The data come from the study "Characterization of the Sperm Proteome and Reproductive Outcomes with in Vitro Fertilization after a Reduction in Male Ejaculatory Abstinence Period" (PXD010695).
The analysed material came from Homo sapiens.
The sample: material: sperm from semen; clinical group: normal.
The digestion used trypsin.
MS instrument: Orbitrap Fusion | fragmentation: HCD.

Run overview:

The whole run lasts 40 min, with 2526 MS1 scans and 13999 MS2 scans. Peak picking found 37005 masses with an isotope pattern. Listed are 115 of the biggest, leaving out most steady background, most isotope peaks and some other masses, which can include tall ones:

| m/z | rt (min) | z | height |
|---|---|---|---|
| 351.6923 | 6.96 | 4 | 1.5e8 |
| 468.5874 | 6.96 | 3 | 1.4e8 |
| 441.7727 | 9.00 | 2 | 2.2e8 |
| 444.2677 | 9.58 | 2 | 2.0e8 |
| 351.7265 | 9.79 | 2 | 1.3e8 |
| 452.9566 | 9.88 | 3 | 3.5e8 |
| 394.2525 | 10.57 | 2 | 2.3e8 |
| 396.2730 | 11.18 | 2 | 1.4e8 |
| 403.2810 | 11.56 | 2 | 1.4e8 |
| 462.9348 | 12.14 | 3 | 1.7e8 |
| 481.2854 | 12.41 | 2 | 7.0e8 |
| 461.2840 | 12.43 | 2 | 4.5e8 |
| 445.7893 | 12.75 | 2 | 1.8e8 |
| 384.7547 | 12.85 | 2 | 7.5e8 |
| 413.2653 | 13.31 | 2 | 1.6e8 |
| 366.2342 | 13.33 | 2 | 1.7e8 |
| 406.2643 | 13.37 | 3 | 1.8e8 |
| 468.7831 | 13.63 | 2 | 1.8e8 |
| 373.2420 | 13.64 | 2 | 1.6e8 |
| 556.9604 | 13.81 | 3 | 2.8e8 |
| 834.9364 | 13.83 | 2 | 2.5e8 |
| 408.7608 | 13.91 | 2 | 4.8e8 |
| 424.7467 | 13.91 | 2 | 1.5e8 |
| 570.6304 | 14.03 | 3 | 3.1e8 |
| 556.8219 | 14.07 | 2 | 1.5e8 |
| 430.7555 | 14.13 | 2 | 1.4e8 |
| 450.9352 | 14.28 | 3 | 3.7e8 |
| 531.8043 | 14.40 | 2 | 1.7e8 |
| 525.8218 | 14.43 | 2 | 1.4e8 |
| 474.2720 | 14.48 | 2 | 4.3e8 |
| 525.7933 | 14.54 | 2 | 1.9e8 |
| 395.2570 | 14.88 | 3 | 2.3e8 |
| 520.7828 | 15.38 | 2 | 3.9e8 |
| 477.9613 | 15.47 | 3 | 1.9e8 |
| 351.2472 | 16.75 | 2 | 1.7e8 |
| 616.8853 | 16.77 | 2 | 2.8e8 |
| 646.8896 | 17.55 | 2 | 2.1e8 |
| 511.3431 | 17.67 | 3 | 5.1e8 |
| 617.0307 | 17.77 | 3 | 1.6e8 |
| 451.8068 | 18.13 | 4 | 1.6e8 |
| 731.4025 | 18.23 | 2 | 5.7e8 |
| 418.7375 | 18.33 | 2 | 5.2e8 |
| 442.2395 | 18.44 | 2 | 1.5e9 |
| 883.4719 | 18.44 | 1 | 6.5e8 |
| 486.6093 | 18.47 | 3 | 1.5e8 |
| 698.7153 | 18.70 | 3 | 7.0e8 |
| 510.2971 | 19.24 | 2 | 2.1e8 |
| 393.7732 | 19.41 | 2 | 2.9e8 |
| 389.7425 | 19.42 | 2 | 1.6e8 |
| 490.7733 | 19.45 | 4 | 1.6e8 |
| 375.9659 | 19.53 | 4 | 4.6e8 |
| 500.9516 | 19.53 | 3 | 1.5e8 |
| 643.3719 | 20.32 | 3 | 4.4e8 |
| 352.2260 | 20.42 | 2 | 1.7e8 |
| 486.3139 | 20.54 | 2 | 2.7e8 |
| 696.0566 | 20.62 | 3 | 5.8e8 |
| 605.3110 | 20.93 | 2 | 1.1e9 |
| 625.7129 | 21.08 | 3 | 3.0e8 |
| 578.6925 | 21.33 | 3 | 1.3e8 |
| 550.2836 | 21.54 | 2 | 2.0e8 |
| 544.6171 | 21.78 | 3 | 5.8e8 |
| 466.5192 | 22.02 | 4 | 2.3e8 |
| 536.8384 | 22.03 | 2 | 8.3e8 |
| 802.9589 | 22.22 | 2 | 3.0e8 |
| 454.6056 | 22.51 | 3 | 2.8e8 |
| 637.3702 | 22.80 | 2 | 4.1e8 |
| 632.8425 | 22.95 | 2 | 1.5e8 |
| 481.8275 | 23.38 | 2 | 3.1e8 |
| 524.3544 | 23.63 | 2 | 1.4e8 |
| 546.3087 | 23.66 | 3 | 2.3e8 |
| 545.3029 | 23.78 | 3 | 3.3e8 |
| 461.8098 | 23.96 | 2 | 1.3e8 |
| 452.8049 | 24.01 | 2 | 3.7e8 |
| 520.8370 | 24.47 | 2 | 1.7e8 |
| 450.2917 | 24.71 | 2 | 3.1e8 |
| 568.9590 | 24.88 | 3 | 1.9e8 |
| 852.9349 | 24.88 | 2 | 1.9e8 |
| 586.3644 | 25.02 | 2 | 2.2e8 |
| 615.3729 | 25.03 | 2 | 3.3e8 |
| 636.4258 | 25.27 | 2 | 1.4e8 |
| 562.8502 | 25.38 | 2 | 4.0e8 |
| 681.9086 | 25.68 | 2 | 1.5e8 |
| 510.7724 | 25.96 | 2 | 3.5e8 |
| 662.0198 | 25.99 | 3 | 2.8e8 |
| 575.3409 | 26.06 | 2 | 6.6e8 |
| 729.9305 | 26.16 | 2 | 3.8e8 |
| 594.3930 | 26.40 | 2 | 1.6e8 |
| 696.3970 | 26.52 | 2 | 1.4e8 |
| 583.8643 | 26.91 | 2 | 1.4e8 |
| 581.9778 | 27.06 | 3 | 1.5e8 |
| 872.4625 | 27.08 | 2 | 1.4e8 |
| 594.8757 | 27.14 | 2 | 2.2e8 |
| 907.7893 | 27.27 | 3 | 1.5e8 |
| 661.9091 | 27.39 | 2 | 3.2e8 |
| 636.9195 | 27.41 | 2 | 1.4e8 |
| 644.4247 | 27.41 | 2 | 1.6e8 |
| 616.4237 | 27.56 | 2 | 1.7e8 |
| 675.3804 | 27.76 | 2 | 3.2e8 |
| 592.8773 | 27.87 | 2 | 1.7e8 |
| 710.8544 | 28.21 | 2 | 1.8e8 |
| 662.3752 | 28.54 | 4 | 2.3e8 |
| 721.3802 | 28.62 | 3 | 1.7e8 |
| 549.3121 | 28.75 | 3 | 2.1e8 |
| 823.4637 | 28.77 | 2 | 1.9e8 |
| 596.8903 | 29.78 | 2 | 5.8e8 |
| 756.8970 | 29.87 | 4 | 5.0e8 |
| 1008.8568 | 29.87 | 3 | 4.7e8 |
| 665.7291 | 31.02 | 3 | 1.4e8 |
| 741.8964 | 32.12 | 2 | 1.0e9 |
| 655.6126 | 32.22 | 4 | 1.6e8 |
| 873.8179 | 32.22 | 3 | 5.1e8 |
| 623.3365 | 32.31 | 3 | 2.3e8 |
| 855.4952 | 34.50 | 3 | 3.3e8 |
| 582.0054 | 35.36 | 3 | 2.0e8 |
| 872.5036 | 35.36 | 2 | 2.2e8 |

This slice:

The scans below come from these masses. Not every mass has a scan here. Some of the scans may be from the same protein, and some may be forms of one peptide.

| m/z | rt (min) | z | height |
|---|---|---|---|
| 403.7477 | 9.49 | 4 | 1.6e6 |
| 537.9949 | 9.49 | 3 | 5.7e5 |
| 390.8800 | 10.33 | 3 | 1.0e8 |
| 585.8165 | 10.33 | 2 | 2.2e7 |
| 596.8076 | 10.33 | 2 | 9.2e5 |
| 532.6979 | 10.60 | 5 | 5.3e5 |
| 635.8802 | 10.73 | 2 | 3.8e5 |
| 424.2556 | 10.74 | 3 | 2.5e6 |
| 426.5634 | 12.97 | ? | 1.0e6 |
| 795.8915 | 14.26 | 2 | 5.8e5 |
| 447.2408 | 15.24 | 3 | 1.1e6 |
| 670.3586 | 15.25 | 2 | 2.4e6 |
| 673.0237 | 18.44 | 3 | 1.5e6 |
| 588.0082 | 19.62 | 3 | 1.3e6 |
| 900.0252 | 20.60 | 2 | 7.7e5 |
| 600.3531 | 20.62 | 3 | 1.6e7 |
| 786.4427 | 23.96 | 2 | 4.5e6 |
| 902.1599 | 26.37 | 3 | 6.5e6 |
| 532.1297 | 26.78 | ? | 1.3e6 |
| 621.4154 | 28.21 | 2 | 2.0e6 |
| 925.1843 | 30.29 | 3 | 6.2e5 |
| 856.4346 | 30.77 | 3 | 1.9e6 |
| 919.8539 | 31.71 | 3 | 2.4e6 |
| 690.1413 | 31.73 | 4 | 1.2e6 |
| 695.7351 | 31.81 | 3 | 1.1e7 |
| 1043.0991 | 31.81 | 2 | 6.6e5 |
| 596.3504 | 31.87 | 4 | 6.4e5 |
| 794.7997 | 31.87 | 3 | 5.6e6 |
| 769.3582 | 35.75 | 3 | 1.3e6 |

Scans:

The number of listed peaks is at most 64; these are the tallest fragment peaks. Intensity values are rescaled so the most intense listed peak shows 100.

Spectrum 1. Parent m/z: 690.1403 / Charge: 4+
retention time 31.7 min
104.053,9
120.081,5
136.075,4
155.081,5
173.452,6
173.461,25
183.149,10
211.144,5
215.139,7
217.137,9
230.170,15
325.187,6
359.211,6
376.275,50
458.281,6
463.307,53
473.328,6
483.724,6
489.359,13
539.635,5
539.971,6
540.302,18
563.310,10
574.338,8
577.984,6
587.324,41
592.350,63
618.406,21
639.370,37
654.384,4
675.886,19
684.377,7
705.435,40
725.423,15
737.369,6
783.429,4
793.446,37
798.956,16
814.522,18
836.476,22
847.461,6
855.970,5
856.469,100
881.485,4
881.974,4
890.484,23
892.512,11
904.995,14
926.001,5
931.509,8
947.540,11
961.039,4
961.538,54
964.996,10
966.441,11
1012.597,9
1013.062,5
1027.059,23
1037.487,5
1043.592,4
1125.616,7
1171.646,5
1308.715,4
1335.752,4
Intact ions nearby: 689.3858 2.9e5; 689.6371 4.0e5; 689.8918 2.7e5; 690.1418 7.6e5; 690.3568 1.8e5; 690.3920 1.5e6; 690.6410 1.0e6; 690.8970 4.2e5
Annotated peaks: y1 (376.275) | y2 (463.307) | y3 (592.350) | y4 (705.435) | y5 (836.476) | y9 (1308.715) | b1 (359.211) | b2 (458.281) | b3 (587.324) | b4 (684.377) | b8++ (675.886) | b9++ (725.423) | b10++ (798.956) | b11++ (856.469) | b12++ (904.995) | b13++ (961.538) | b14++ (1027.059) | y3-H2O (574.338) | b11-H2O++ (847.461) | internal PL-CO (183.149) | internal PL (211.144) | internal PK[+229.1629]DVFD (931.509) | imm(M) (104.053) | imm(F) (120.081) | cleaved tag (230.170)
Possible peptides: {"[+229.1629]-EVEPPPK[+229.1629]DVFDPLMIESK[+229.1629]": 0.99}
From: Armadillo repeat-containing protein 3 (ARMC3, Q5W041)

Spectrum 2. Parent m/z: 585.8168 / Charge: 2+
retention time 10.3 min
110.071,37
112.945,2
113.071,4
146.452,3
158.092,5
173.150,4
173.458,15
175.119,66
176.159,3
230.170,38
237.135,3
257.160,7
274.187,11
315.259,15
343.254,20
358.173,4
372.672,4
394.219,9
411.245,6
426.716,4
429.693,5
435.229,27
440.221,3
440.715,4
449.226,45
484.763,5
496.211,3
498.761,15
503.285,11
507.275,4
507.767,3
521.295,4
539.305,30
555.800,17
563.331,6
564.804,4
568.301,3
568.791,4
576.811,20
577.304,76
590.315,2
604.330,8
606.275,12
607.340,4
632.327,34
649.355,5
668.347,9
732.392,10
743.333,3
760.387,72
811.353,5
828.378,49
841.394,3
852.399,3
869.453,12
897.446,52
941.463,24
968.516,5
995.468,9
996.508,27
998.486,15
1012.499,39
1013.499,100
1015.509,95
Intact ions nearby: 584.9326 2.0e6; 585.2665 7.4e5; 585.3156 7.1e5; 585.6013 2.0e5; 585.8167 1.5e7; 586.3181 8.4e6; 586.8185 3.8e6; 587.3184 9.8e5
Annotated peaks: y1 (175.119) | y2 (274.187) | y3 (411.245) | y4 (539.305) | y5 (668.347) | y6 (828.378) | b1 (343.254) | b2 (503.285) | b3 (632.327) | b4 (760.387) | b5 (897.446) | b5++ (449.226) | b6 (996.508) | b6++ (498.761) | y1-NH3 (158.092) | y2-NH3 (257.160) | y3-NH3 (394.219) | y4-H2O (521.295) | y6-NH3 (811.353) | b5-H2O++ (440.221) | b5-NH3++ (440.715) | a1 (315.259) | a3 (604.330) | a4 (732.392) | a5 (869.453) | a6 (968.516) | precursor-H2O++ (576.811) | precursor-NH3++ (577.304) | internal HV (237.135) | imm(H) (110.071) | cleaved tag (230.170)
Possible peptides: {"[+229.1629]-IC[+57.0215]EQHVR": 0.99}
From: Golgi-associated RAB2 interactor protein 3 (GARIN3, Q8TC56)

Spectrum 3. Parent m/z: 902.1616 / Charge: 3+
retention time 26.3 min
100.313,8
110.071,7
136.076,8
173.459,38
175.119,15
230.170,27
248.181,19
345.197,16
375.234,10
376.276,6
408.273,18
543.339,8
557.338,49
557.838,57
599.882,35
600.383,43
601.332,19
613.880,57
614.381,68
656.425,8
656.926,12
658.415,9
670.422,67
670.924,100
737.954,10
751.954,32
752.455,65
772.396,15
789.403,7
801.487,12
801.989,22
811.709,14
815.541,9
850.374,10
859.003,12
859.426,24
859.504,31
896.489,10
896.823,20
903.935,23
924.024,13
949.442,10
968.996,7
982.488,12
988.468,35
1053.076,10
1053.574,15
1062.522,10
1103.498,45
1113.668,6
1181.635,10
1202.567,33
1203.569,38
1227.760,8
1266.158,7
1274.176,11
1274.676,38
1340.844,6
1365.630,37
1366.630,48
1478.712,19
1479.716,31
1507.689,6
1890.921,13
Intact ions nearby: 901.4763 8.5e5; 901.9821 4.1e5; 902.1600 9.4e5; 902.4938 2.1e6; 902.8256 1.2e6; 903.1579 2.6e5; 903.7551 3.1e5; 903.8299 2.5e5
Annotated peaks: y1 (175.119) | y3 (375.234) | y5 (601.332) | y7 (772.396) | y8 (859.426) | y9 (988.468) | y10 (1103.498) | y11 (1202.567) | y12 (1365.630) | y13 (1478.712) | b1 (345.197) | b3 (815.541) | b3++ (408.273) | b6 (1113.668) | b6++ (557.338) | b7++ (613.880) | b8++ (670.422) | b9++ (751.954) | b10++ (801.487) | b11++ (859.003) | precursor-NH3+++ (896.489) | imm(Y) (136.076) | cleaved tag (230.170) | b6++ isotope (557.838) | b7++ isotope (614.381) | b8++ isotope (670.924) | b10++ isotope (801.989) | precursor-NH3+++ isotope (896.823) | y11 isotope (1203.569) | y12 isotope (1366.630) | y13 isotope (1479.716)
Possible peptides: {"[+229.1629]-DLK[+229.1629]PSNILYVDESGNPESIR": 0.99}
From: Ribosomal protein S6 kinase alpha-3 (RPS6KA3, P51812)

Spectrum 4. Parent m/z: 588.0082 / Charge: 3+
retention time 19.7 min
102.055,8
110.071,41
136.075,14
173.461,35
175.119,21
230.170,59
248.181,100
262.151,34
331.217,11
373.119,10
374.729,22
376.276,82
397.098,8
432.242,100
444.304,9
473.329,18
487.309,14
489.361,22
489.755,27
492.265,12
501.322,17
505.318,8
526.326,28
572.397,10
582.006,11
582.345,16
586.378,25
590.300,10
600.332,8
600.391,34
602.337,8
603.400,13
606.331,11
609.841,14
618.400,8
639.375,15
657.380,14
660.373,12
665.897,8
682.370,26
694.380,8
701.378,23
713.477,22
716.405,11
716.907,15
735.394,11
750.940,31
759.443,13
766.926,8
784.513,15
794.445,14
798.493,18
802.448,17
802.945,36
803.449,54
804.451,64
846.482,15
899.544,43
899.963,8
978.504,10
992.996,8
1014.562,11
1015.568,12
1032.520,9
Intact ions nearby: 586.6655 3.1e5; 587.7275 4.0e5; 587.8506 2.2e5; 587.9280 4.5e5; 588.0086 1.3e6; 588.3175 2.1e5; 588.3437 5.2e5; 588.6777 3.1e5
Annotated peaks: y1 (175.119) | y2 (262.151) | y4++ (374.729) | y5++ (432.242) | y6 (978.504) | y6++ (489.755) | y11++ (716.405) | b1 (331.217) | b2 (444.304) | b3 (501.322) | b4 (600.391) | b5 (713.477) | b6 (784.513) | b7 (899.544) | b8 (1014.562) | b10++ (750.940) | b11++ (794.445) | y7-NH3 (1032.520) | a3 (473.329) | a4 (572.397) | precursor-H2O+++ (582.006) | internal DK[+229.1629]E (602.337) | imm(E) (102.055) | cleaved tag (230.170) | precursor-H2O+++ isotope (582.345) | y11++ isotope (716.907) | b8 isotope (1015.568)
Possible peptides: {"[+229.1629]-TLGVIAN[+0.9840]DK[+229.1629]ESR": 0.99}
From: Armadillo repeat-containing protein 3 (ARMC3, Q5W041)

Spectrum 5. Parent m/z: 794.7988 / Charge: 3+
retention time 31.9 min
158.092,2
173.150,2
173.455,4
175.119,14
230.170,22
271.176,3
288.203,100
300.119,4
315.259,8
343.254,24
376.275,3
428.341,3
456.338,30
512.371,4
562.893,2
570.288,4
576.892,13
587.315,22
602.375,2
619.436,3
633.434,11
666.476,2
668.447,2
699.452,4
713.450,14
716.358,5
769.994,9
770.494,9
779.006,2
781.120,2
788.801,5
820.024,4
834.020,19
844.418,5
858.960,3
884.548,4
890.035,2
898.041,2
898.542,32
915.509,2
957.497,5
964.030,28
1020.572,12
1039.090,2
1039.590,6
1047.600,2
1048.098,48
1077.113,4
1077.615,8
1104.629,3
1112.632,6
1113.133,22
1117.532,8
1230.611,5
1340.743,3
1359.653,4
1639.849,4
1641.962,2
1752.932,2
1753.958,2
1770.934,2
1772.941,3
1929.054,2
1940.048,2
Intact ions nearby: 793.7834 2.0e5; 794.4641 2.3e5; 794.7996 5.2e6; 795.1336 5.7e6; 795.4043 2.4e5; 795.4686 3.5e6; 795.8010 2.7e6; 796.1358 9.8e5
Annotated peaks: y1 (175.119) | y2 (288.203) | y5 (587.315) | y6 (716.358) | y7 (844.418) | y8 (957.497) | y9 (1117.532) | y10 (1230.611) | y11 (1359.653) | y12++ (858.960) | y13++ (915.509) | y14++ (964.030) | y15++ (1020.572) | b1 (343.254) | b2 (456.338) | b4 (666.476) | b5++ (512.371) | b6++ (576.892) | b7++ (633.434) | b8++ (713.450) | b9++ (769.994) | b10++ (834.020) | b11++ (898.542) | b14++ (1048.098) | y1-NH3 (158.092) | y2-NH3 (271.176) | y5-NH3 (570.288) | b11-NH3++ (890.035) | b14-H2O++ (1039.090) | b14-NH3++ (1039.590) | a1 (315.259) | a2 (428.341) | precursor-H2O+++ (788.801) | internal PSD (300.119) | cleaved tag (230.170) | b9++ isotope (770.494)
Possible peptides: {"[+229.1629]-LLPLK[+229.1629]ELC[+57.0215]LQEPSDLR": 0.99}
From: Armadillo repeat-containing protein 3 (ARMC3, Q5W041)

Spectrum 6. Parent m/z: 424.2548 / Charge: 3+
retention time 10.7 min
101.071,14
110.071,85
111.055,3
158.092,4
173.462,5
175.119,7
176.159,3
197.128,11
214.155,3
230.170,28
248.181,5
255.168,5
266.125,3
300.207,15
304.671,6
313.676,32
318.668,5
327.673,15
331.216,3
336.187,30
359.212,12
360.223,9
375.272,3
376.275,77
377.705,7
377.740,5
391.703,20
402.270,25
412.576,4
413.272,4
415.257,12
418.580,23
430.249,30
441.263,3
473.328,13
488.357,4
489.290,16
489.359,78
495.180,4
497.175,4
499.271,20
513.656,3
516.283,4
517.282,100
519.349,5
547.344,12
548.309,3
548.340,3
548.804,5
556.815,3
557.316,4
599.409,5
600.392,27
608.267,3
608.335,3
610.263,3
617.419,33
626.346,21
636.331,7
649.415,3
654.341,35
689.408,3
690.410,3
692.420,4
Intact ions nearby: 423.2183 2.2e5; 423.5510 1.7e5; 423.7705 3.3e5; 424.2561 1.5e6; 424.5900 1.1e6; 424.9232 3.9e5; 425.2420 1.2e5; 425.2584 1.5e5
Annotated peaks: y1 (376.275) | y2 (489.359) | y3 (617.419) | y4++ (377.740) | b1 (359.212) | b2 (430.249) | b3 (517.282) | b4 (654.341) | b4++ (327.673) | b5++ (391.703) | y3-H2O (599.409) | y3-NH3 (600.392) | b3-H2O (499.271) | b4-H2O (636.331) | b4-H2O++ (318.668) | a1 (331.216) | a3 (489.290) | a4 (626.346) | precursor-NH3+++ (418.580) | internal HQ (266.125) | imm(Q) (101.071) | imm(H) (110.071) | cleaved tag (230.170)
Possible peptides: {"[+229.1629]-EASHQLK[+229.1629]": 0.99}
From: Early endosome antigen 1 (EEA1, Q15075)

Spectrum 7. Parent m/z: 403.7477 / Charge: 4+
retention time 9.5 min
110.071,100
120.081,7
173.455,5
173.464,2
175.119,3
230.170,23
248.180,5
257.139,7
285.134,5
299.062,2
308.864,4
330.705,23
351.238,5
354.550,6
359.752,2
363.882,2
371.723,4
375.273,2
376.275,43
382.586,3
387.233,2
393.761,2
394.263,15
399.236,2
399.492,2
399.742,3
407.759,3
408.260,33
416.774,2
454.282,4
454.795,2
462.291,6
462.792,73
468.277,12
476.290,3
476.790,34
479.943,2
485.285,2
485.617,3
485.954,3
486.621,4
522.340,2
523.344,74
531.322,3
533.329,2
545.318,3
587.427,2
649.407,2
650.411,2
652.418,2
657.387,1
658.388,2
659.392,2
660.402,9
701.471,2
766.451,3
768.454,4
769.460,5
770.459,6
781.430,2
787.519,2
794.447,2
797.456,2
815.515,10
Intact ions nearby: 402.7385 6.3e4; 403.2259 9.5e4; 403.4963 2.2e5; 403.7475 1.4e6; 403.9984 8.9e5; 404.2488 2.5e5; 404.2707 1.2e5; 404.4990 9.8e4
Annotated peaks: y1 (376.275) | y2 (523.344) | y3 (660.402) | y3++ (330.705) | y4 (797.456) | y4++ (399.236) | b1 (587.427) | b2 (701.471) | b2++ (351.238) | b3 (815.515) | b3++ (408.260) | b4++ (476.790) | b5++ (545.318) | b5+++ (363.882) | b4-NH3++ (468.277) | a3 (787.519) | precursor-NH3++++ (399.492) | internal HF-CO (257.139) | internal HF (285.134) | imm(H) (110.071) | imm(F) (120.081) | cleaved tag (230.170) | precursor-NH3++++ isotope (399.742)
Possible peptides: {"[+229.1629]-K[+229.1629]NNHHFK[+229.1629]": 0.99}
From: Gamma-glutamyl hydrolase (GGH, Q92820)

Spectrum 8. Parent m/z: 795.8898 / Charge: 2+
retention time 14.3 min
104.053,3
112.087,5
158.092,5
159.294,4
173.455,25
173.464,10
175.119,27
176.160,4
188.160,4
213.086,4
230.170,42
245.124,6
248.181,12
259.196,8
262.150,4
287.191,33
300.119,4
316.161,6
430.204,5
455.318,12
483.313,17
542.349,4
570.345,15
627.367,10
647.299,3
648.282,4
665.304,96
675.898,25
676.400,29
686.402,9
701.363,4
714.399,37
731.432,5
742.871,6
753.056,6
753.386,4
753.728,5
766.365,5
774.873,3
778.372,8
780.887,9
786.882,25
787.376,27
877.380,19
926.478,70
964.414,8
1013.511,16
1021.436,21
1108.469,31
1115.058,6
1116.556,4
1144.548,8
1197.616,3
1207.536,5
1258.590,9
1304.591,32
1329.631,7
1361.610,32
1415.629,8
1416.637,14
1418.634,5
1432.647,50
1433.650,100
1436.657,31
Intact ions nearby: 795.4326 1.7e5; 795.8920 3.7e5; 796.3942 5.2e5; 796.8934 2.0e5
Annotated peaks: y1 (175.119) | y2 (262.150) | y6 (665.304) | y8 (877.380) | y9 (964.414) | y10 (1021.436) | y11 (1108.469) | y12 (1207.536) | y13 (1304.591) | b1 (287.191) | b3 (483.313) | b4 (570.345) | b5 (627.367) | b6 (714.399) | b8 (926.478) | b9 (1013.511) | b10 (1144.548) | b11 (1258.590) | b12 (1329.631) | y1-NH3 (158.092) | y2-NH3 (245.124) | y3-NH3 (316.161) | y4-NH3 (430.204) | y6-H2O (647.299) | y6-NH3 (648.282) | a1 (259.196) | a3 (455.318) | a4 (542.349) | a6 (686.402) | a10 (1116.556) | precursor-H2O++ (786.882) | precursor-NH3++ (787.376) | internal PD (213.086) | internal SPD (300.119) | imm(M) (104.053) | imm(R-NH3) (112.087) | cleaved tag (230.170)
Possible peptides: {"[+229.1629]-GPVSGSPDSMNASR": 0.99}
From: Inhibitor of nuclear factor kappa-B kinase subunit beta (IKBKB, O14920)

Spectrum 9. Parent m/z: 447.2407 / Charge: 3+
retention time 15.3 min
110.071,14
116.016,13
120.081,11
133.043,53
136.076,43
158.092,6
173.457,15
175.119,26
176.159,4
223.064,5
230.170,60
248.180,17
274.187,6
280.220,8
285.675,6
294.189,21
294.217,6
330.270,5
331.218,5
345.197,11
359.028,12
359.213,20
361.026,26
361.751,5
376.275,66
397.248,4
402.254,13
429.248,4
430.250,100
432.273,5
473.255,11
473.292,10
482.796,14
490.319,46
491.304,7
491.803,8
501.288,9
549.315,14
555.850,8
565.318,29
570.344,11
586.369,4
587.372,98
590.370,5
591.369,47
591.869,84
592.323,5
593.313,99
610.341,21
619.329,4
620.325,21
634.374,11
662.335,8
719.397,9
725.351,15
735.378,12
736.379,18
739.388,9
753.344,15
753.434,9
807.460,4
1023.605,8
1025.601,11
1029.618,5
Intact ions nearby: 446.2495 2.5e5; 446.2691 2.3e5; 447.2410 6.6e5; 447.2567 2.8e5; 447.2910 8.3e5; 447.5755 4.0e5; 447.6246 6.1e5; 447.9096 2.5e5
Annotated peaks: y1 (376.275) | y2 (490.319) | y3 (587.372) | y3++ (294.189) | b1 (359.213) | b2 (430.250) | b3 (593.313) | b4 (753.344) | y2-NH3 (473.292) | y3-NH3 (570.344) | y3-NH3++ (285.675) | a1 (331.218) | a2 (402.254) | a3 (565.318) | a4 (725.351) | imm(C(cam)) (133.043) | imm(Y) (136.076) | cleaved tag (230.170)
Possible peptides: {"[+229.1629]-EAYC[+57.0215]PNK[+229.1629]": 0.99}
From: Izumo sperm-egg fusion protein 1 (IZUMO1, Q8IYV9)

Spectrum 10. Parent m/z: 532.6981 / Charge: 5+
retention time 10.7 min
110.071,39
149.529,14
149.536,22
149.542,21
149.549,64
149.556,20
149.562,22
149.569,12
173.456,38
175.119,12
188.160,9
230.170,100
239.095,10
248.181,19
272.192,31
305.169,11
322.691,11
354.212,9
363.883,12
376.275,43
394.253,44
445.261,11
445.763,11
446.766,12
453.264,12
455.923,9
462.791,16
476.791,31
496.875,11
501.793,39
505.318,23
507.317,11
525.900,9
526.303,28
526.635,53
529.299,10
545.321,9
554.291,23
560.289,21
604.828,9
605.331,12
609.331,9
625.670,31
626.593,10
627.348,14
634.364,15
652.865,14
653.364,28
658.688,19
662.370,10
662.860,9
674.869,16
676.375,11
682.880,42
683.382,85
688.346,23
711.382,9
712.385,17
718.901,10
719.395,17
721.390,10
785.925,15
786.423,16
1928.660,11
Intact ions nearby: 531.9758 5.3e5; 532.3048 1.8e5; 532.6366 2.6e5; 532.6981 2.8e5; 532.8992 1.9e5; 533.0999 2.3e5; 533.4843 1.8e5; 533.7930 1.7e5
Relative to scan 7, this peptide measures about 1047.49 Da heavier. The peaks in common include that scan's b4++, b5++, b5+++ and y1.
Annotated peaks: y1 (376.275) | y2 (505.318) | y3 (634.364) | y8++ (712.385) | y9++ (785.925) | b4++ (476.791) | b5++ (545.321) | b5+++ (363.883) | precursor-NH3^5 (529.299) | imm(H) (110.071) | cleaved tag (230.170) | y9++ isotope (786.423)
Possible peptides: {"[+229.1629]-K[+229.1629]NNHHFK[+229.1629]SESEEEK[+229.1629]": 0.90}
From: Gamma-glutamyl hydrolase (GGH, Q92820)

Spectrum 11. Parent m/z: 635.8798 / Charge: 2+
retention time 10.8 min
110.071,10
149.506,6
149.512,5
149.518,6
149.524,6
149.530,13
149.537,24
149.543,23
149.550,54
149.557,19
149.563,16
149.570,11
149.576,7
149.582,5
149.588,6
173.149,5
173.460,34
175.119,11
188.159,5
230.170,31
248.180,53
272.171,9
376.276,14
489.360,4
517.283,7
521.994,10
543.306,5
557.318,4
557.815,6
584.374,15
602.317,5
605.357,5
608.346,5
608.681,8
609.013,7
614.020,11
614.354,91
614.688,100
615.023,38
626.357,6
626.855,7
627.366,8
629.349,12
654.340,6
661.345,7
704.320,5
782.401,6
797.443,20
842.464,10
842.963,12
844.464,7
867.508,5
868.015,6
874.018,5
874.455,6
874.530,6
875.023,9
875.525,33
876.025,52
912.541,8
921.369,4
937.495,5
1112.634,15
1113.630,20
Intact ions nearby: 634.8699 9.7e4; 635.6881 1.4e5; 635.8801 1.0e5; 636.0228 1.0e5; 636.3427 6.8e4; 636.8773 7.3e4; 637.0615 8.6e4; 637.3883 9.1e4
The same neutral mass as scan 6, at another charge and at about the same time. The peaks in common include scan 6's b3, b4, y1 and y2.
Annotated peaks: y1 (376.276) | y2 (489.360) | y6 (912.541) | b3 (517.283) | b4 (654.340) | b5 (782.401) | precursor-NH3++ (627.366) | imm(H) (110.071) | cleaved tag (230.170)
Possible peptides: {"[+229.1629]-EASHQLK[+229.1629]": 0.90}
From: Early endosome antigen 1 (EEA1, Q15075)

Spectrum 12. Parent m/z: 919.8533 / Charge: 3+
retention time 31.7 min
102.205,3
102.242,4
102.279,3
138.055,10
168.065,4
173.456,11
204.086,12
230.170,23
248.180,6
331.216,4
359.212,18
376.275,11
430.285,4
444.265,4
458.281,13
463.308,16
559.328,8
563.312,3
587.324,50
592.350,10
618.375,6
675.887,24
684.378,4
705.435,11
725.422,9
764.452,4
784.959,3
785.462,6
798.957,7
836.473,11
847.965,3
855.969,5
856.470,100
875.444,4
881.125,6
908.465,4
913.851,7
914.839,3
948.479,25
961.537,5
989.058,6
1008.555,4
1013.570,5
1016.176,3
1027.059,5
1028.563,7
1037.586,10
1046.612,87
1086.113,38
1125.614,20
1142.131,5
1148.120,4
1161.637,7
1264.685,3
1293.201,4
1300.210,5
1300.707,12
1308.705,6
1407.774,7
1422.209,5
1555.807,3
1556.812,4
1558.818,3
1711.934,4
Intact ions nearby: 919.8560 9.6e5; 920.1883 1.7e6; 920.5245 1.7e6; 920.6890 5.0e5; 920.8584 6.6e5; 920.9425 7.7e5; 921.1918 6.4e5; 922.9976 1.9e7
The same neutral mass as scan 1, at another charge and at about the same time. Recurring here: scan 1's b13++, b14++, y1, y2, y3, y4, y5 and y9.
Annotated peaks: y1 (376.275) | y2 (463.308) | y3 (592.350) | y4 (705.435) | y5 (836.473) | y7 (1046.612) | y8 (1161.637) | y9 (1308.705) | y10 (1407.774) | y13++ (989.058) | y14++ (1037.586) | y15++ (1086.113) | b1 (359.212) | b2 (458.281) | b3 (587.324) | b4 (684.378) | b7++ (618.375) | b8++ (675.887) | b9++ (725.422) | b10++ (798.957) | b11 (1711.934) | b11++ (856.470) | b13++ (961.537) | b14++ (1027.059) | b16++ (1148.120) | y16-NH3++ (1142.131) | a1 (331.216) | a2 (430.285) | a3 (559.328) | precursor-H2O+++ (913.851) | internal PPPK[+229.1629]D (764.452) | cleaved tag (230.170)
Possible peptides: {"[+229.1629]-EVEPPPK[+229.1629]DVFDPLMIESK[+229.1629]": 0.99}
From: Armadillo repeat-containing protein 3 (ARMC3, Q5W041)

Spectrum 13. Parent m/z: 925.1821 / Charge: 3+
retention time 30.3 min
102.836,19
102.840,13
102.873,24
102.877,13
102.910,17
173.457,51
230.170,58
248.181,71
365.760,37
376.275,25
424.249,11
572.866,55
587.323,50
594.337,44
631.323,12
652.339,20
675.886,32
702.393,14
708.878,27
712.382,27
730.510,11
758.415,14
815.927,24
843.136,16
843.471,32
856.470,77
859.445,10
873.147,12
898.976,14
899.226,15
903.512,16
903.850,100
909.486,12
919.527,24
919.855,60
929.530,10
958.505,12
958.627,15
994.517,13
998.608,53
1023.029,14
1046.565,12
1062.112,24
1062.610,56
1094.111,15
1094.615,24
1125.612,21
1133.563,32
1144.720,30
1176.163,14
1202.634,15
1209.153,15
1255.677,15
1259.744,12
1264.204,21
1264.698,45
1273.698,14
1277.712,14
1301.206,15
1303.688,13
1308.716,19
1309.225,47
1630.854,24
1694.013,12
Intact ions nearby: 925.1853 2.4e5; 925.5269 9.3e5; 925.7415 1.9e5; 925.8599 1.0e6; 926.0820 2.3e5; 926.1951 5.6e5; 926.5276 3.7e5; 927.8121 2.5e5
Against scan 12, this peptide measures about 15.99 Da heavier. Recurring here: scan 12's b3, b8++, b11++ and y1. Shifted by that mass, divided by the ion's charge: that scan's y7 to 1062.610, y15++ to 1094.111.
Annotated peaks: y1 (376.275) | y7 (1062.610) | y10++ (712.382) | y15++ (1094.111) | b3 (587.323) | b8++ (675.886) | b11++ (856.470) | y7-CH4SO (998.608) | y15-CH4SO++ (1062.112) | precursor-CH4SO+++ (903.850) | cleaved tag (230.170) | y15++ isotope (1094.615)
Possible peptides: {"[+229.1629]-EVEPPPK[+229.1629]DVFDPLM[+15.9949]IESK[+229.1629]": 0.60}
From: Armadillo repeat-containing protein 3 (ARMC3, Q5W041), if the peptide is right

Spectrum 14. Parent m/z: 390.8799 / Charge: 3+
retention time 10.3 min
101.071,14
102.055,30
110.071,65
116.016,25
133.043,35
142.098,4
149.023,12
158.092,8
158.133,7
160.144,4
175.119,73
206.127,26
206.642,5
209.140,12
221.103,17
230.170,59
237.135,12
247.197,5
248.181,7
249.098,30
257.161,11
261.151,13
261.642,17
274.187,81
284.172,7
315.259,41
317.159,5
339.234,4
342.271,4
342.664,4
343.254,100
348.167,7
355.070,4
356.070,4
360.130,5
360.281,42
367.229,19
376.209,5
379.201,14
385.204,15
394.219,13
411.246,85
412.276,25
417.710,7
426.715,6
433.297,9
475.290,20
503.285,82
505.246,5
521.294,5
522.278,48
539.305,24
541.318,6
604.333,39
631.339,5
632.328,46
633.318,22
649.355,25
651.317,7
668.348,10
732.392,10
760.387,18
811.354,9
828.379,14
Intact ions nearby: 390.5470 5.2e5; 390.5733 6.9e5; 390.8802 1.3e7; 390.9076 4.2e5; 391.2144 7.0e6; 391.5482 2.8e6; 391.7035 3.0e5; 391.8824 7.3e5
Same neutral mass as scan 2, in a different charge state and at about the same time. Shared peaks include scan 2's b3, b4, y1, y2, y3, y4, y5 and y6.
Annotated peaks: y1 (175.119) | y2 (274.187) | y3 (411.246) | y3++ (206.127) | y4 (539.305) | y5 (668.348) | y6 (828.379) | b1 (343.254) | b2 (503.285) | b3 (632.328) | b4 (760.387) | y1-NH3 (158.092) | y2-NH3 (257.161) | y3-NH3 (394.219) | y4-H2O (521.294) | y4-NH3 (522.278) | y4-NH3++ (261.642) | y5-NH3 (651.317) | y6-NH3 (811.354) | a1 (315.259) | a2 (475.290) | a3 (604.333) | a4 (732.392) | precursor-NH3+++ (385.204) | internal HV-CO (209.140) | internal HV (237.135) | imm(Q) (101.071) | imm(E) (102.055) | imm(H) (110.071) | imm(C(cam)) (133.043) | cleaved tag (230.170)
Possible peptides: {"[+229.1629]-IC[+57.0215]EQHVR": 0.99}
From: Golgi-associated RAB2 interactor protein 3 (GARIN3, Q8TC56)

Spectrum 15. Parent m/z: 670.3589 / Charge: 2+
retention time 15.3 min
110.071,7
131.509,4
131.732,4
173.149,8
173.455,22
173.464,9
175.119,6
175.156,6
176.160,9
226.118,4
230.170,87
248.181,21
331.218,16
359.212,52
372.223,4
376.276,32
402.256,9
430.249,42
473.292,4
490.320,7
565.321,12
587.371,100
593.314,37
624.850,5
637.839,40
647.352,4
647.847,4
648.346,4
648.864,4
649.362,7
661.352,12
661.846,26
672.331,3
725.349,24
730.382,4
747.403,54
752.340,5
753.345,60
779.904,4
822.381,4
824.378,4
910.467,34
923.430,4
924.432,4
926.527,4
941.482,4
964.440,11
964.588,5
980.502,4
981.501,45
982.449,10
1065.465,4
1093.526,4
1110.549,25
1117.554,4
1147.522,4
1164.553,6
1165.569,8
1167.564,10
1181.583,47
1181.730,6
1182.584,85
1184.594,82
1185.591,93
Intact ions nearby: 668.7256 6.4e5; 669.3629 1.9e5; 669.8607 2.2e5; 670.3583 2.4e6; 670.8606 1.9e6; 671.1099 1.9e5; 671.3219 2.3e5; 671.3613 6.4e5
The same neutral mass as scan 9, in a different charge state and at about the same time. The peaks in common include scan 9's b1, b2, b3, b4, y1, y2 and y3.
Annotated peaks: y1 (376.276) | y2 (490.320) | y3 (587.371) | y4 (747.403) | y5 (910.467) | y6 (981.501) | b1 (359.212) | b2 (430.249) | b3 (593.314) | b4 (753.345) | b6 (964.440) | y2-NH3 (473.292) | y4-NH3 (730.382) | a1 (331.218) | a2 (402.256) | a3 (565.321) | a4 (725.349) | precursor-H2O++ (661.352) | precursor-NH3++ (661.846) | cleaved tag (230.170)
Possible peptides: {"[+229.1629]-EAYC[+57.0215]PNK[+229.1629]": 0.99}
From: Izumo sperm-egg fusion protein 1 (IZUMO1, Q8IYV9)

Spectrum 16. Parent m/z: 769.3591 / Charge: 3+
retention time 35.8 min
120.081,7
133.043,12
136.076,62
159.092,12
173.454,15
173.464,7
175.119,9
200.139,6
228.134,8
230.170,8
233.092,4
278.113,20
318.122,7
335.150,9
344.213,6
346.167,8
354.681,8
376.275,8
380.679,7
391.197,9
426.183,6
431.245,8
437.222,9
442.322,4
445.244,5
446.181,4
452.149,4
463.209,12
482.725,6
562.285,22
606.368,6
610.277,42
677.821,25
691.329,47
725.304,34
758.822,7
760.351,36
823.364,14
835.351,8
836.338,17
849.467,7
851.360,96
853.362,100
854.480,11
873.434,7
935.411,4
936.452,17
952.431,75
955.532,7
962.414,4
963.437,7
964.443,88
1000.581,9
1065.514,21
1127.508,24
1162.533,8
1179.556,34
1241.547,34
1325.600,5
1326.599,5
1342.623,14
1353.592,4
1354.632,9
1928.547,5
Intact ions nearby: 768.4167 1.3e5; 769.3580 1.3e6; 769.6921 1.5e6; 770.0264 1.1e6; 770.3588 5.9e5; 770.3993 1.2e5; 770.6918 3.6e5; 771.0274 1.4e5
Annotated peaks: y1 (175.119) | y2 (335.150) | y3 (463.209) | y4 (610.277) | y5 (725.304) | y6 (853.362) | y7 (952.431) | y8 (1065.514) | y9 (1179.556) | y10 (1342.623) | b1 (344.213) | b2 (431.245) | b3 (562.285) | b4 (691.329) | b5 (851.360) | b6 (964.443) | b7 (1127.508) | b8 (1241.547) | b9 (1354.632) | y2-NH3 (318.122) | y3-NH3 (446.181) | y6-H2O (835.351) | y6-NH3 (836.338) | y7-NH3 (935.411) | y9-NH3 (1162.533) | y10-NH3 (1325.600) | a5 (823.364) | a6 (936.452) | internal NL-CO (200.139) | internal NL (228.134) | internal YN (278.113) | internal IYN (391.197) | imm(F) (120.081) | imm(C(cam)) (133.043) | imm(Y) (136.076) | cleaved tag (230.170) | y10-NH3 isotope (1326.599)
Possible peptides: {"[+229.1629]-NSMEC[+57.0215]IYNLVQDFQC[+57.0215]R": 0.99}
From: Armadillo repeat-containing protein 3 (ARMC3, Q5W041)

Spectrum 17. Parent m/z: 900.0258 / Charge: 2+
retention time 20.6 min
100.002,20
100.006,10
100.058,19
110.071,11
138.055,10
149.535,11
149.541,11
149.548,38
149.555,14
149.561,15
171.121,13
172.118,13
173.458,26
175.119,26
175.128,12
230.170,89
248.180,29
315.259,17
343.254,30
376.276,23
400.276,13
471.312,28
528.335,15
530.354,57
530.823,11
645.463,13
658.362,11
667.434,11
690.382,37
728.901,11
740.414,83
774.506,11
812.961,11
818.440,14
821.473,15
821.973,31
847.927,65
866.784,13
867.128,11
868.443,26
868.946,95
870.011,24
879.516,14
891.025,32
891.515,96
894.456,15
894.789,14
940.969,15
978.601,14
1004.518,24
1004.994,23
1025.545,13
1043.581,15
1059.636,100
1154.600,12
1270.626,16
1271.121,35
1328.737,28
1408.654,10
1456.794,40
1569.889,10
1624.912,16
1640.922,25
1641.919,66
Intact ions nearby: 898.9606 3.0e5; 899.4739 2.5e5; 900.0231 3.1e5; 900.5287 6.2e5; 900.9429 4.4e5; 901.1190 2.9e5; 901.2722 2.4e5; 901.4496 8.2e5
Annotated peaks: y1 (175.119) | y3 (645.463) | y4 (774.506) | y7 (1059.636) | y10 (1328.737) | y12 (1456.794) | y12++ (728.901) | b1 (343.254) | b2 (400.276) | b3 (471.312) | b4 (528.335) | b6 (740.414) | b9 (1025.545) | b12++ (812.961) | a1 (315.259) | precursor-H2O++ (891.025) | precursor-NH3++ (891.515) | cleaved tag (230.170)
Possible peptides: {"[+229.1629]-LGAGPDGVEEIK[+229.1629]R": 0.99}
From: Ribosomal protein S6 kinase alpha-3 (RPS6KA3, P51812)

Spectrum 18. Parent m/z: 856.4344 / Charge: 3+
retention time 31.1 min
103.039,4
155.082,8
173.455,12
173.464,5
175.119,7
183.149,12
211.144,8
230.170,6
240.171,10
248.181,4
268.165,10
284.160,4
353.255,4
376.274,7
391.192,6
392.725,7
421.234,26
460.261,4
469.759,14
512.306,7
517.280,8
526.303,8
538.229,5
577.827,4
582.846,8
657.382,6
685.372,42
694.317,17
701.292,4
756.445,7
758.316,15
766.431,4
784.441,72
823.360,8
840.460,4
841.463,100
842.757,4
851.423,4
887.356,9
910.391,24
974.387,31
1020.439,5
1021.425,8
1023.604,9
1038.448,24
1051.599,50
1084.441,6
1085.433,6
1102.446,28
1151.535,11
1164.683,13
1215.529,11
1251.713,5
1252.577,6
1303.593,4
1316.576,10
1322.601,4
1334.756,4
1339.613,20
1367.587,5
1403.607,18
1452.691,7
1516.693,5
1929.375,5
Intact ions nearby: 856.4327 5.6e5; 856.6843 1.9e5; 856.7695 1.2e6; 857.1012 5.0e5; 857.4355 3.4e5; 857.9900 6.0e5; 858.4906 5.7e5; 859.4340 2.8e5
Annotated peaks: y1 (175.119) | y3 (391.192) | y4 (538.229) | y5 (701.292) | y6 (758.316) | y7 (887.356) | y8 (974.387) | y9 (1102.446) | y10 (1215.529) | y11 (1316.576) | y12 (1403.607) | y13 (1516.693) | b2 (460.261) | b3 (517.280) | b5 (685.372) | b6 (784.441) | b7 (841.463) | b9 (1051.599) | b10 (1164.683) | b11 (1251.713) | y6-CH4SO (694.317) | y7-CH4SO (823.360) | y8-CH4SO (910.391) | y9-CH4SO (1038.448) | y9-H2O (1084.441) | y10-CH4SO (1151.535) | y11-CH4SO (1252.577) | y12-CH4SO (1339.613) | y13-CH4SO (1452.691) | b6-H2O (766.431) | b12-H2O (1334.756) | a6 (756.445) | a9 (1023.604) | internal GP (155.082) | internal PL-CO (183.149) | internal PL (211.144) | internal PAV (268.165) | internal PLIST (512.306) | cleaved tag (230.170)
Possible peptides: {"[+229.1629]-TEGPAVGPLISTLQSEGYM[+15.9949]SER": 0.99}
From: Golgi-associated RAB2 interactor protein 3 (GARIN3, Q8TC56)

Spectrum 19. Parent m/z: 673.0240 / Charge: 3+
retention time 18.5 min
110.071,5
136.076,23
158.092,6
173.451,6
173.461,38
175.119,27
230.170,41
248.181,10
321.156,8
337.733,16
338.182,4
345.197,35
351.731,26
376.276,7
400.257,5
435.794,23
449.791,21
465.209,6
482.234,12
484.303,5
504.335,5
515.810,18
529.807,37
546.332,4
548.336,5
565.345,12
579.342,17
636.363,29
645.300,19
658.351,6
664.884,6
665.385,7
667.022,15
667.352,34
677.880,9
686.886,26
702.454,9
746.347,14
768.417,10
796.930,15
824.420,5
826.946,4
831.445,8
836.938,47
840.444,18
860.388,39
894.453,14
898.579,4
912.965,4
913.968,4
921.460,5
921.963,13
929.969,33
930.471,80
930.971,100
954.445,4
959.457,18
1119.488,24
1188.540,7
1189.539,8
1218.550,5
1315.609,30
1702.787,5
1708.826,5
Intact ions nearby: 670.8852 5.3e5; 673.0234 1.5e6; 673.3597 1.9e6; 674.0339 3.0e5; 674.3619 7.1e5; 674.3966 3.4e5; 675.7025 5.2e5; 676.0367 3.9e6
Annotated peaks: y1 (175.119) | y2 (338.182) | y4 (482.234) | y5 (645.300) | y6 (746.347) | y7 (860.388) | y8 (959.457) | y9 (1119.488) | y10 (1218.550) | y11 (1315.609) | y12++ (836.938) | b1 (345.197) | b2 (702.454) | b2++ (351.731) | b3++ (400.257) | b4 (898.579) | b4++ (449.791) | b5++ (529.807) | b6++ (579.342) | b7++ (636.363) | b8++ (686.886) | b9++ (768.417) | b10++ (796.930) | b11++ (840.444) | y1-NH3 (158.092) | y2-NH3 (321.156) | y4-NH3 (465.209) | b8-H2O++ (677.880) | b11-H2O++ (831.445) | b12-H2O++ (912.965) | precursor-H2O+++ (667.022) | precursor-NH3+++ (667.352) | imm(Y) (136.076) | cleaved tag (230.170)
Possible peptides: {"[+229.1629]-DK[+229.1629]PVC[+57.0215]VNTYGSYR": 0.99}
From: Cartilage acidic protein 1 (CRTAC1, Q9NQ79)

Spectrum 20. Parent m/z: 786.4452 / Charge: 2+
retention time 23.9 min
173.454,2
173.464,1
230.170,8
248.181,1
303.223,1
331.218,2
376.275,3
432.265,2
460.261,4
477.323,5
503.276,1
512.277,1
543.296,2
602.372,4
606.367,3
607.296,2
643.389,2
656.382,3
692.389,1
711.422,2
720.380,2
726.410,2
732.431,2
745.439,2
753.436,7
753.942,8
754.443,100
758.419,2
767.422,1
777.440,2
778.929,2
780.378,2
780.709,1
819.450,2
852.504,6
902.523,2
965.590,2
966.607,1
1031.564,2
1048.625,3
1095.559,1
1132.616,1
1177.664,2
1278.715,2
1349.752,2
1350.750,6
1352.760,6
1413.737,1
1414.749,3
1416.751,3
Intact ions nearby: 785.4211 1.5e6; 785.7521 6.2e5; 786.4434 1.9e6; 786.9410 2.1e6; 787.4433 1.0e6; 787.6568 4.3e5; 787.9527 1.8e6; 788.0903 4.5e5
Annotated peaks: y1 (376.275) | y2 (477.323) | y3 (606.367) | y4 (753.436) | y5 (852.504) | y6 (965.590) | b1 (331.218) | b2 (460.261) | b3 (607.296) | b4 (720.380) | b5 (819.450) | b7 (1095.559) | y7-CH4SO (1048.625) | y8-CH4SO (1177.664) | b3-CH4SO (543.296) | b4-CH4SO (656.382) | b6-CH4SO (902.523) | b7-CH4SO (1031.564) | b8-CH4SO (1132.616) | a1 (303.223) | a2 (432.265) | a4 (692.389) | precursor-CH4SO++ (754.443) | precursor-H2O++ (777.440) | cleaved tag (230.170)
Possible peptides: {"[+229.1629]-TEM[+15.9949]IVFETK[+229.1629]": 0.99}
From: Golgi-associated RAB2 interactor protein 3 (GARIN3, Q8TC56)

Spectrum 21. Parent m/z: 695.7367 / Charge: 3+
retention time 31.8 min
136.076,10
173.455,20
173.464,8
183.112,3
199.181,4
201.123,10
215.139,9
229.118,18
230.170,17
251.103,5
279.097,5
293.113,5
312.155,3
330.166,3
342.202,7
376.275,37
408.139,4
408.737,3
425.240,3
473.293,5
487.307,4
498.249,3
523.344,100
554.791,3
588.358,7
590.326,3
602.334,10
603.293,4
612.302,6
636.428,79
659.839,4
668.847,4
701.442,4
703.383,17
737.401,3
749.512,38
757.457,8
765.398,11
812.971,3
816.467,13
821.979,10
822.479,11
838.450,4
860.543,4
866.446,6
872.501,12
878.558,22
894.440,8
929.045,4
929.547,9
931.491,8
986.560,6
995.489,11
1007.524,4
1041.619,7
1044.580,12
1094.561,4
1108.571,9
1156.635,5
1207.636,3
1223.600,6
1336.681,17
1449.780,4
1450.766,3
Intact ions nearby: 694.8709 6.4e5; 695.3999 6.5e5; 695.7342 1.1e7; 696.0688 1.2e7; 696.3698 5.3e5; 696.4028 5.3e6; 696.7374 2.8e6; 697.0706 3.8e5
Annotated peaks: y1 (376.275) | y2 (523.344) | y3 (636.428) | y4 (749.512) | y5 (878.558) | y6 (1041.619) | y7 (1156.635) | y8++ (757.457) | y9++ (821.979) | y10++ (872.501) | y11++ (929.045) | y12++ (986.560) | b2 (229.118) | b3 (342.202) | b6 (929.547) | b7 (1044.580) | b8 (1207.636) | b9 (1336.681) | b9++ (668.847) | b10 (1449.780) | y5-H2O (860.543) | y9-H2O++ (812.971) | b4-H2O (425.240) | b9-H2O++ (659.839) | a2 (201.123) | internal LT (215.139) | internal DY-CO (251.103) | internal DY (279.097) | internal YE (293.113) | internal DLT-H2O (312.155) | internal DLT (330.166) | internal DYE (408.139) | internal K[+229.1629]D (473.293) | internal EK[+229.1629] (487.307) | internal TEK[+229.1629] (588.358) | internal EK[+229.1629]D (602.334) | internal LTEK[+229.1629] (701.442) | internal TEK[+229.1629]D (703.383) | internal EK[+229.1629]DY (765.398) | imm(Y) (136.076) | cleaved tag (230.170) | y9++ isotope (822.479)
Possible peptides: {"LDLTEK[+229.1629]DYEILFK[+229.1629]": 0.99}
From: Gamma-glutamyl hydrolase (GGH, Q92820)

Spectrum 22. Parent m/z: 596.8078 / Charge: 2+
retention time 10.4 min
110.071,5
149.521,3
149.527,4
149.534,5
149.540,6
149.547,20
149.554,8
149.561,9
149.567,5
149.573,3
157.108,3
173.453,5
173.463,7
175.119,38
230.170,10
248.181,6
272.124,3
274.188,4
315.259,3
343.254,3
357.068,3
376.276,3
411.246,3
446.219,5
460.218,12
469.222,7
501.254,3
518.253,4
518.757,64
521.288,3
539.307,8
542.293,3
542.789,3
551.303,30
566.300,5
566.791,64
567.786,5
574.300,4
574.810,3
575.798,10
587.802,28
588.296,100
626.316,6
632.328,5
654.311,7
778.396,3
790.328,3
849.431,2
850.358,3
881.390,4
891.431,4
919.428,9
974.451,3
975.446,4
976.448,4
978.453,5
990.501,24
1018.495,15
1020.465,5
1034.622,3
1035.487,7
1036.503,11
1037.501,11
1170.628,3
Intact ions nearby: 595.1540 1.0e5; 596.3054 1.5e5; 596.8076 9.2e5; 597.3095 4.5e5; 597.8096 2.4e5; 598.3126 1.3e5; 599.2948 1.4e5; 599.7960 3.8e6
Relative to scan 2, the neutral mass is about 21.98 Da heavier. The peaks in common include that scan's b1, y1, y2, y3 and y4. Shifted by that mass, divided by the ion's charge: that scan's b3 to 654.311, b5 to 919.428, b5++ to 460.218, b6 to 1018.495, y6 to 850.358.
Annotated peaks: y1 (175.119) | y2 (274.188) | y3 (411.246) | y4 (539.307) | y6 (850.358) | b1 (343.254) | b3 (654.311) | b5 (919.428) | b5++ (460.218) | b6 (1018.495) | y1-H2O (157.108) | a1 (315.259) | a3 (626.316) | a5 (891.431) | a6 (990.501) | precursor-H2O++ (587.802) | precursor-NH3++ (588.296) | imm(H) (110.071) | cleaved tag (230.170)
Possible peptides: {"[+229.1629]-IC[+57.0215]EQHVR + a sodium ion in place of a proton (+21.982 Da) (site open)": 0.90}
From: Golgi-associated RAB2 interactor protein 3 (GARIN3, Q8TC56)

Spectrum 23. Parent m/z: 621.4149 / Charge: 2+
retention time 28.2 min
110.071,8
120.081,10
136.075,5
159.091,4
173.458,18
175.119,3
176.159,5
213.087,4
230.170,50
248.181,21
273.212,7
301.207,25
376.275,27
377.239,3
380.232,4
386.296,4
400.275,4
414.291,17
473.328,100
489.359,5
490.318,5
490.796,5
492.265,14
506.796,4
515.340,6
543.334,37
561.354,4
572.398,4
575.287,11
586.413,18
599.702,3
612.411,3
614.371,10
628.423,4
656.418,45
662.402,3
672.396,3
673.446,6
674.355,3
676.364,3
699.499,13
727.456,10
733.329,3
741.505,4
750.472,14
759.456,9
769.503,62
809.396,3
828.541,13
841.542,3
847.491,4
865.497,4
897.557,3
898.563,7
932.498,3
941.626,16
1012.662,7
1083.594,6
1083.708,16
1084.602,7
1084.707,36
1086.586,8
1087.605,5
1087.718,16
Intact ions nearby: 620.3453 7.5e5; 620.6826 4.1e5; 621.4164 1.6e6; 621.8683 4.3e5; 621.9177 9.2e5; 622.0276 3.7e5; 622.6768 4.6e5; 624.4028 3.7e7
Annotated peaks: y1 (376.275) | y2 (473.328) | y3 (586.413) | y4 (699.499) | y5 (828.541) | y6 (941.626) | b1 (301.207) | b2 (414.291) | b3 (543.334) | b4 (656.418) | b5 (769.503) | a1 (273.212) | a2 (386.296) | a3 (515.340) | a4 (628.423) | a5 (741.505) | precursor-H2O++ (612.411) | cleaved tag (230.170)
Possible peptides: {"[+229.1629]-ALELLPK[+229.1629]": 0.99}
From: Inhibitor of nuclear factor kappa-B kinase subunit beta (IKBKB, O14920)

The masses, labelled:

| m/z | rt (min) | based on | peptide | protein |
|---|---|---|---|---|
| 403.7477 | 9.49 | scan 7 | [+229.1629]-K[+229.1629]NNHHFK[+229.1629] | GGH |
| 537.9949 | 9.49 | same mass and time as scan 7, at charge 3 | [+229.1629]-K[+229.1629]NNHHFK[+229.1629] | GGH |
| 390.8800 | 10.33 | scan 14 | [+229.1629]-IC[+57.0215]EQHVR | GARIN3 |
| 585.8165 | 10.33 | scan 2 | [+229.1629]-IC[+57.0215]EQHVR | GARIN3 |
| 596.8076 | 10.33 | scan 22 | [+229.1629]-IC[+57.0215]EQHVR with a sodium ion in place of a proton (+21.982 Da); the site is not settled | GARIN3 |
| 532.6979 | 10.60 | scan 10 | [+229.1629]-K[+229.1629]NNHHFK[+229.1629]SESEEEK[+229.1629] | GGH |
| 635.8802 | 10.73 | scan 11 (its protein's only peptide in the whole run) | [+229.1629]-EASHQLK[+229.1629] | EEA1 (rests on one peptide) |
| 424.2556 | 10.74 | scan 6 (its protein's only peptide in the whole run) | [+229.1629]-EASHQLK[+229.1629] | EEA1 (rests on one peptide) |
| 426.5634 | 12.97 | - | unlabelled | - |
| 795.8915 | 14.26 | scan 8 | [+229.1629]-GPVSGSPDSMNASR | IKBKB |
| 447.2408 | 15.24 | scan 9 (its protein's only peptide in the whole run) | [+229.1629]-EAYC[+57.0215]PNK[+229.1629] | IZUMO1 (rests on one peptide) |
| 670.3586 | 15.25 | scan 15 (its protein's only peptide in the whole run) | [+229.1629]-EAYC[+57.0215]PNK[+229.1629] | IZUMO1 (rests on one peptide) |
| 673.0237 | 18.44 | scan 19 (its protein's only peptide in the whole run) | [+229.1629]-DK[+229.1629]PVC[+57.0215]VNTYGSYR | CRTAC1 (rests on one peptide) |
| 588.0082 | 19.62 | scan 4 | [+229.1629]-TLGVIAN[+0.9840]DK[+229.1629]ESR | ARMC3 |
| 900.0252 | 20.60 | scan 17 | [+229.1629]-LGAGPDGVEEIK[+229.1629]R | RPS6KA3 |
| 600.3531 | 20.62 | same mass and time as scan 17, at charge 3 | [+229.1629]-LGAGPDGVEEIK[+229.1629]R | RPS6KA3 |
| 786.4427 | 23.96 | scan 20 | [+229.1629]-TEM[+15.9949]IVFETK[+229.1629] | GARIN3 |
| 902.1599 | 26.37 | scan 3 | [+229.1629]-DLK[+229.1629]PSNILYVDESGNPESIR | RPS6KA3 |
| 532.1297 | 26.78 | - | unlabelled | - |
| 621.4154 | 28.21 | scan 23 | [+229.1629]-ALELLPK[+229.1629] | IKBKB |
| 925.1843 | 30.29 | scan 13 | [+229.1629]-EVEPPPK[+229.1629]DVFDPLM[+15.9949]IESK[+229.1629] (uncertain) | ARMC3, if the peptide is right |
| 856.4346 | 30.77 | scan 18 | [+229.1629]-TEGPAVGPLISTLQSEGYM[+15.9949]SER | GARIN3 |
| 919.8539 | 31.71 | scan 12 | [+229.1629]-EVEPPPK[+229.1629]DVFDPLMIESK[+229.1629] | ARMC3 |
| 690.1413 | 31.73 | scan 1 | [+229.1629]-EVEPPPK[+229.1629]DVFDPLMIESK[+229.1629] | ARMC3 |
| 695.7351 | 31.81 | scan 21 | LDLTEK[+229.1629]DYEILFK[+229.1629] | GGH |
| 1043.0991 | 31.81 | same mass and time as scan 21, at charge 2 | LDLTEK[+229.1629]DYEILFK[+229.1629] | GGH |
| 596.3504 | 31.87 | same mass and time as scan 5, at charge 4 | [+229.1629]-LLPLK[+229.1629]ELC[+57.0215]LQEPSDLR | ARMC3 |
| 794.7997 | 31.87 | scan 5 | [+229.1629]-LLPLK[+229.1629]ELC[+57.0215]LQEPSDLR | ARMC3 |
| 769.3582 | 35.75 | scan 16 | [+229.1629]-NSMEC[+57.0215]IYNLVQDFQC[+57.0215]R | ARMC3 |

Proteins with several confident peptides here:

- Scans 1, 4, 5, 12 and 16: 4 peptides of Armadillo repeat-containing protein 3 (ARMC3, Q5W041). These scans cover residues 8-25, 169-184, 214-225 and 584-599 of its 872 residues. Scan 13 may belong here too.
- Scans 2, 14, 18, 20 and 22: 3 peptides of Golgi-associated RAB2 interactor protein 3 (GARIN3, Q8TC56). These scans cover residues 95-101, 390-411 and 595-603 of its 605 residues.
- Scans 3 and 17: 2 peptides of Ribosomal protein S6 kinase alpha-3 (RPS6KA3, P51812). These scans cover residues 311-323 and 539-558 of its 740 residues.
- Scans 7, 10 and 21: 3 peptides of Gamma-glutamyl hydrolase (GGH, Q92820). These scans cover residues 76-88 and 281-294 of its 318 residues.
- Scans 8 and 23: 2 peptides of Inhibitor of nuclear factor kappa-B kinase subunit beta (IKBKB, O14920). These scans cover residues 622-628 and 667-680 of its 756 residues.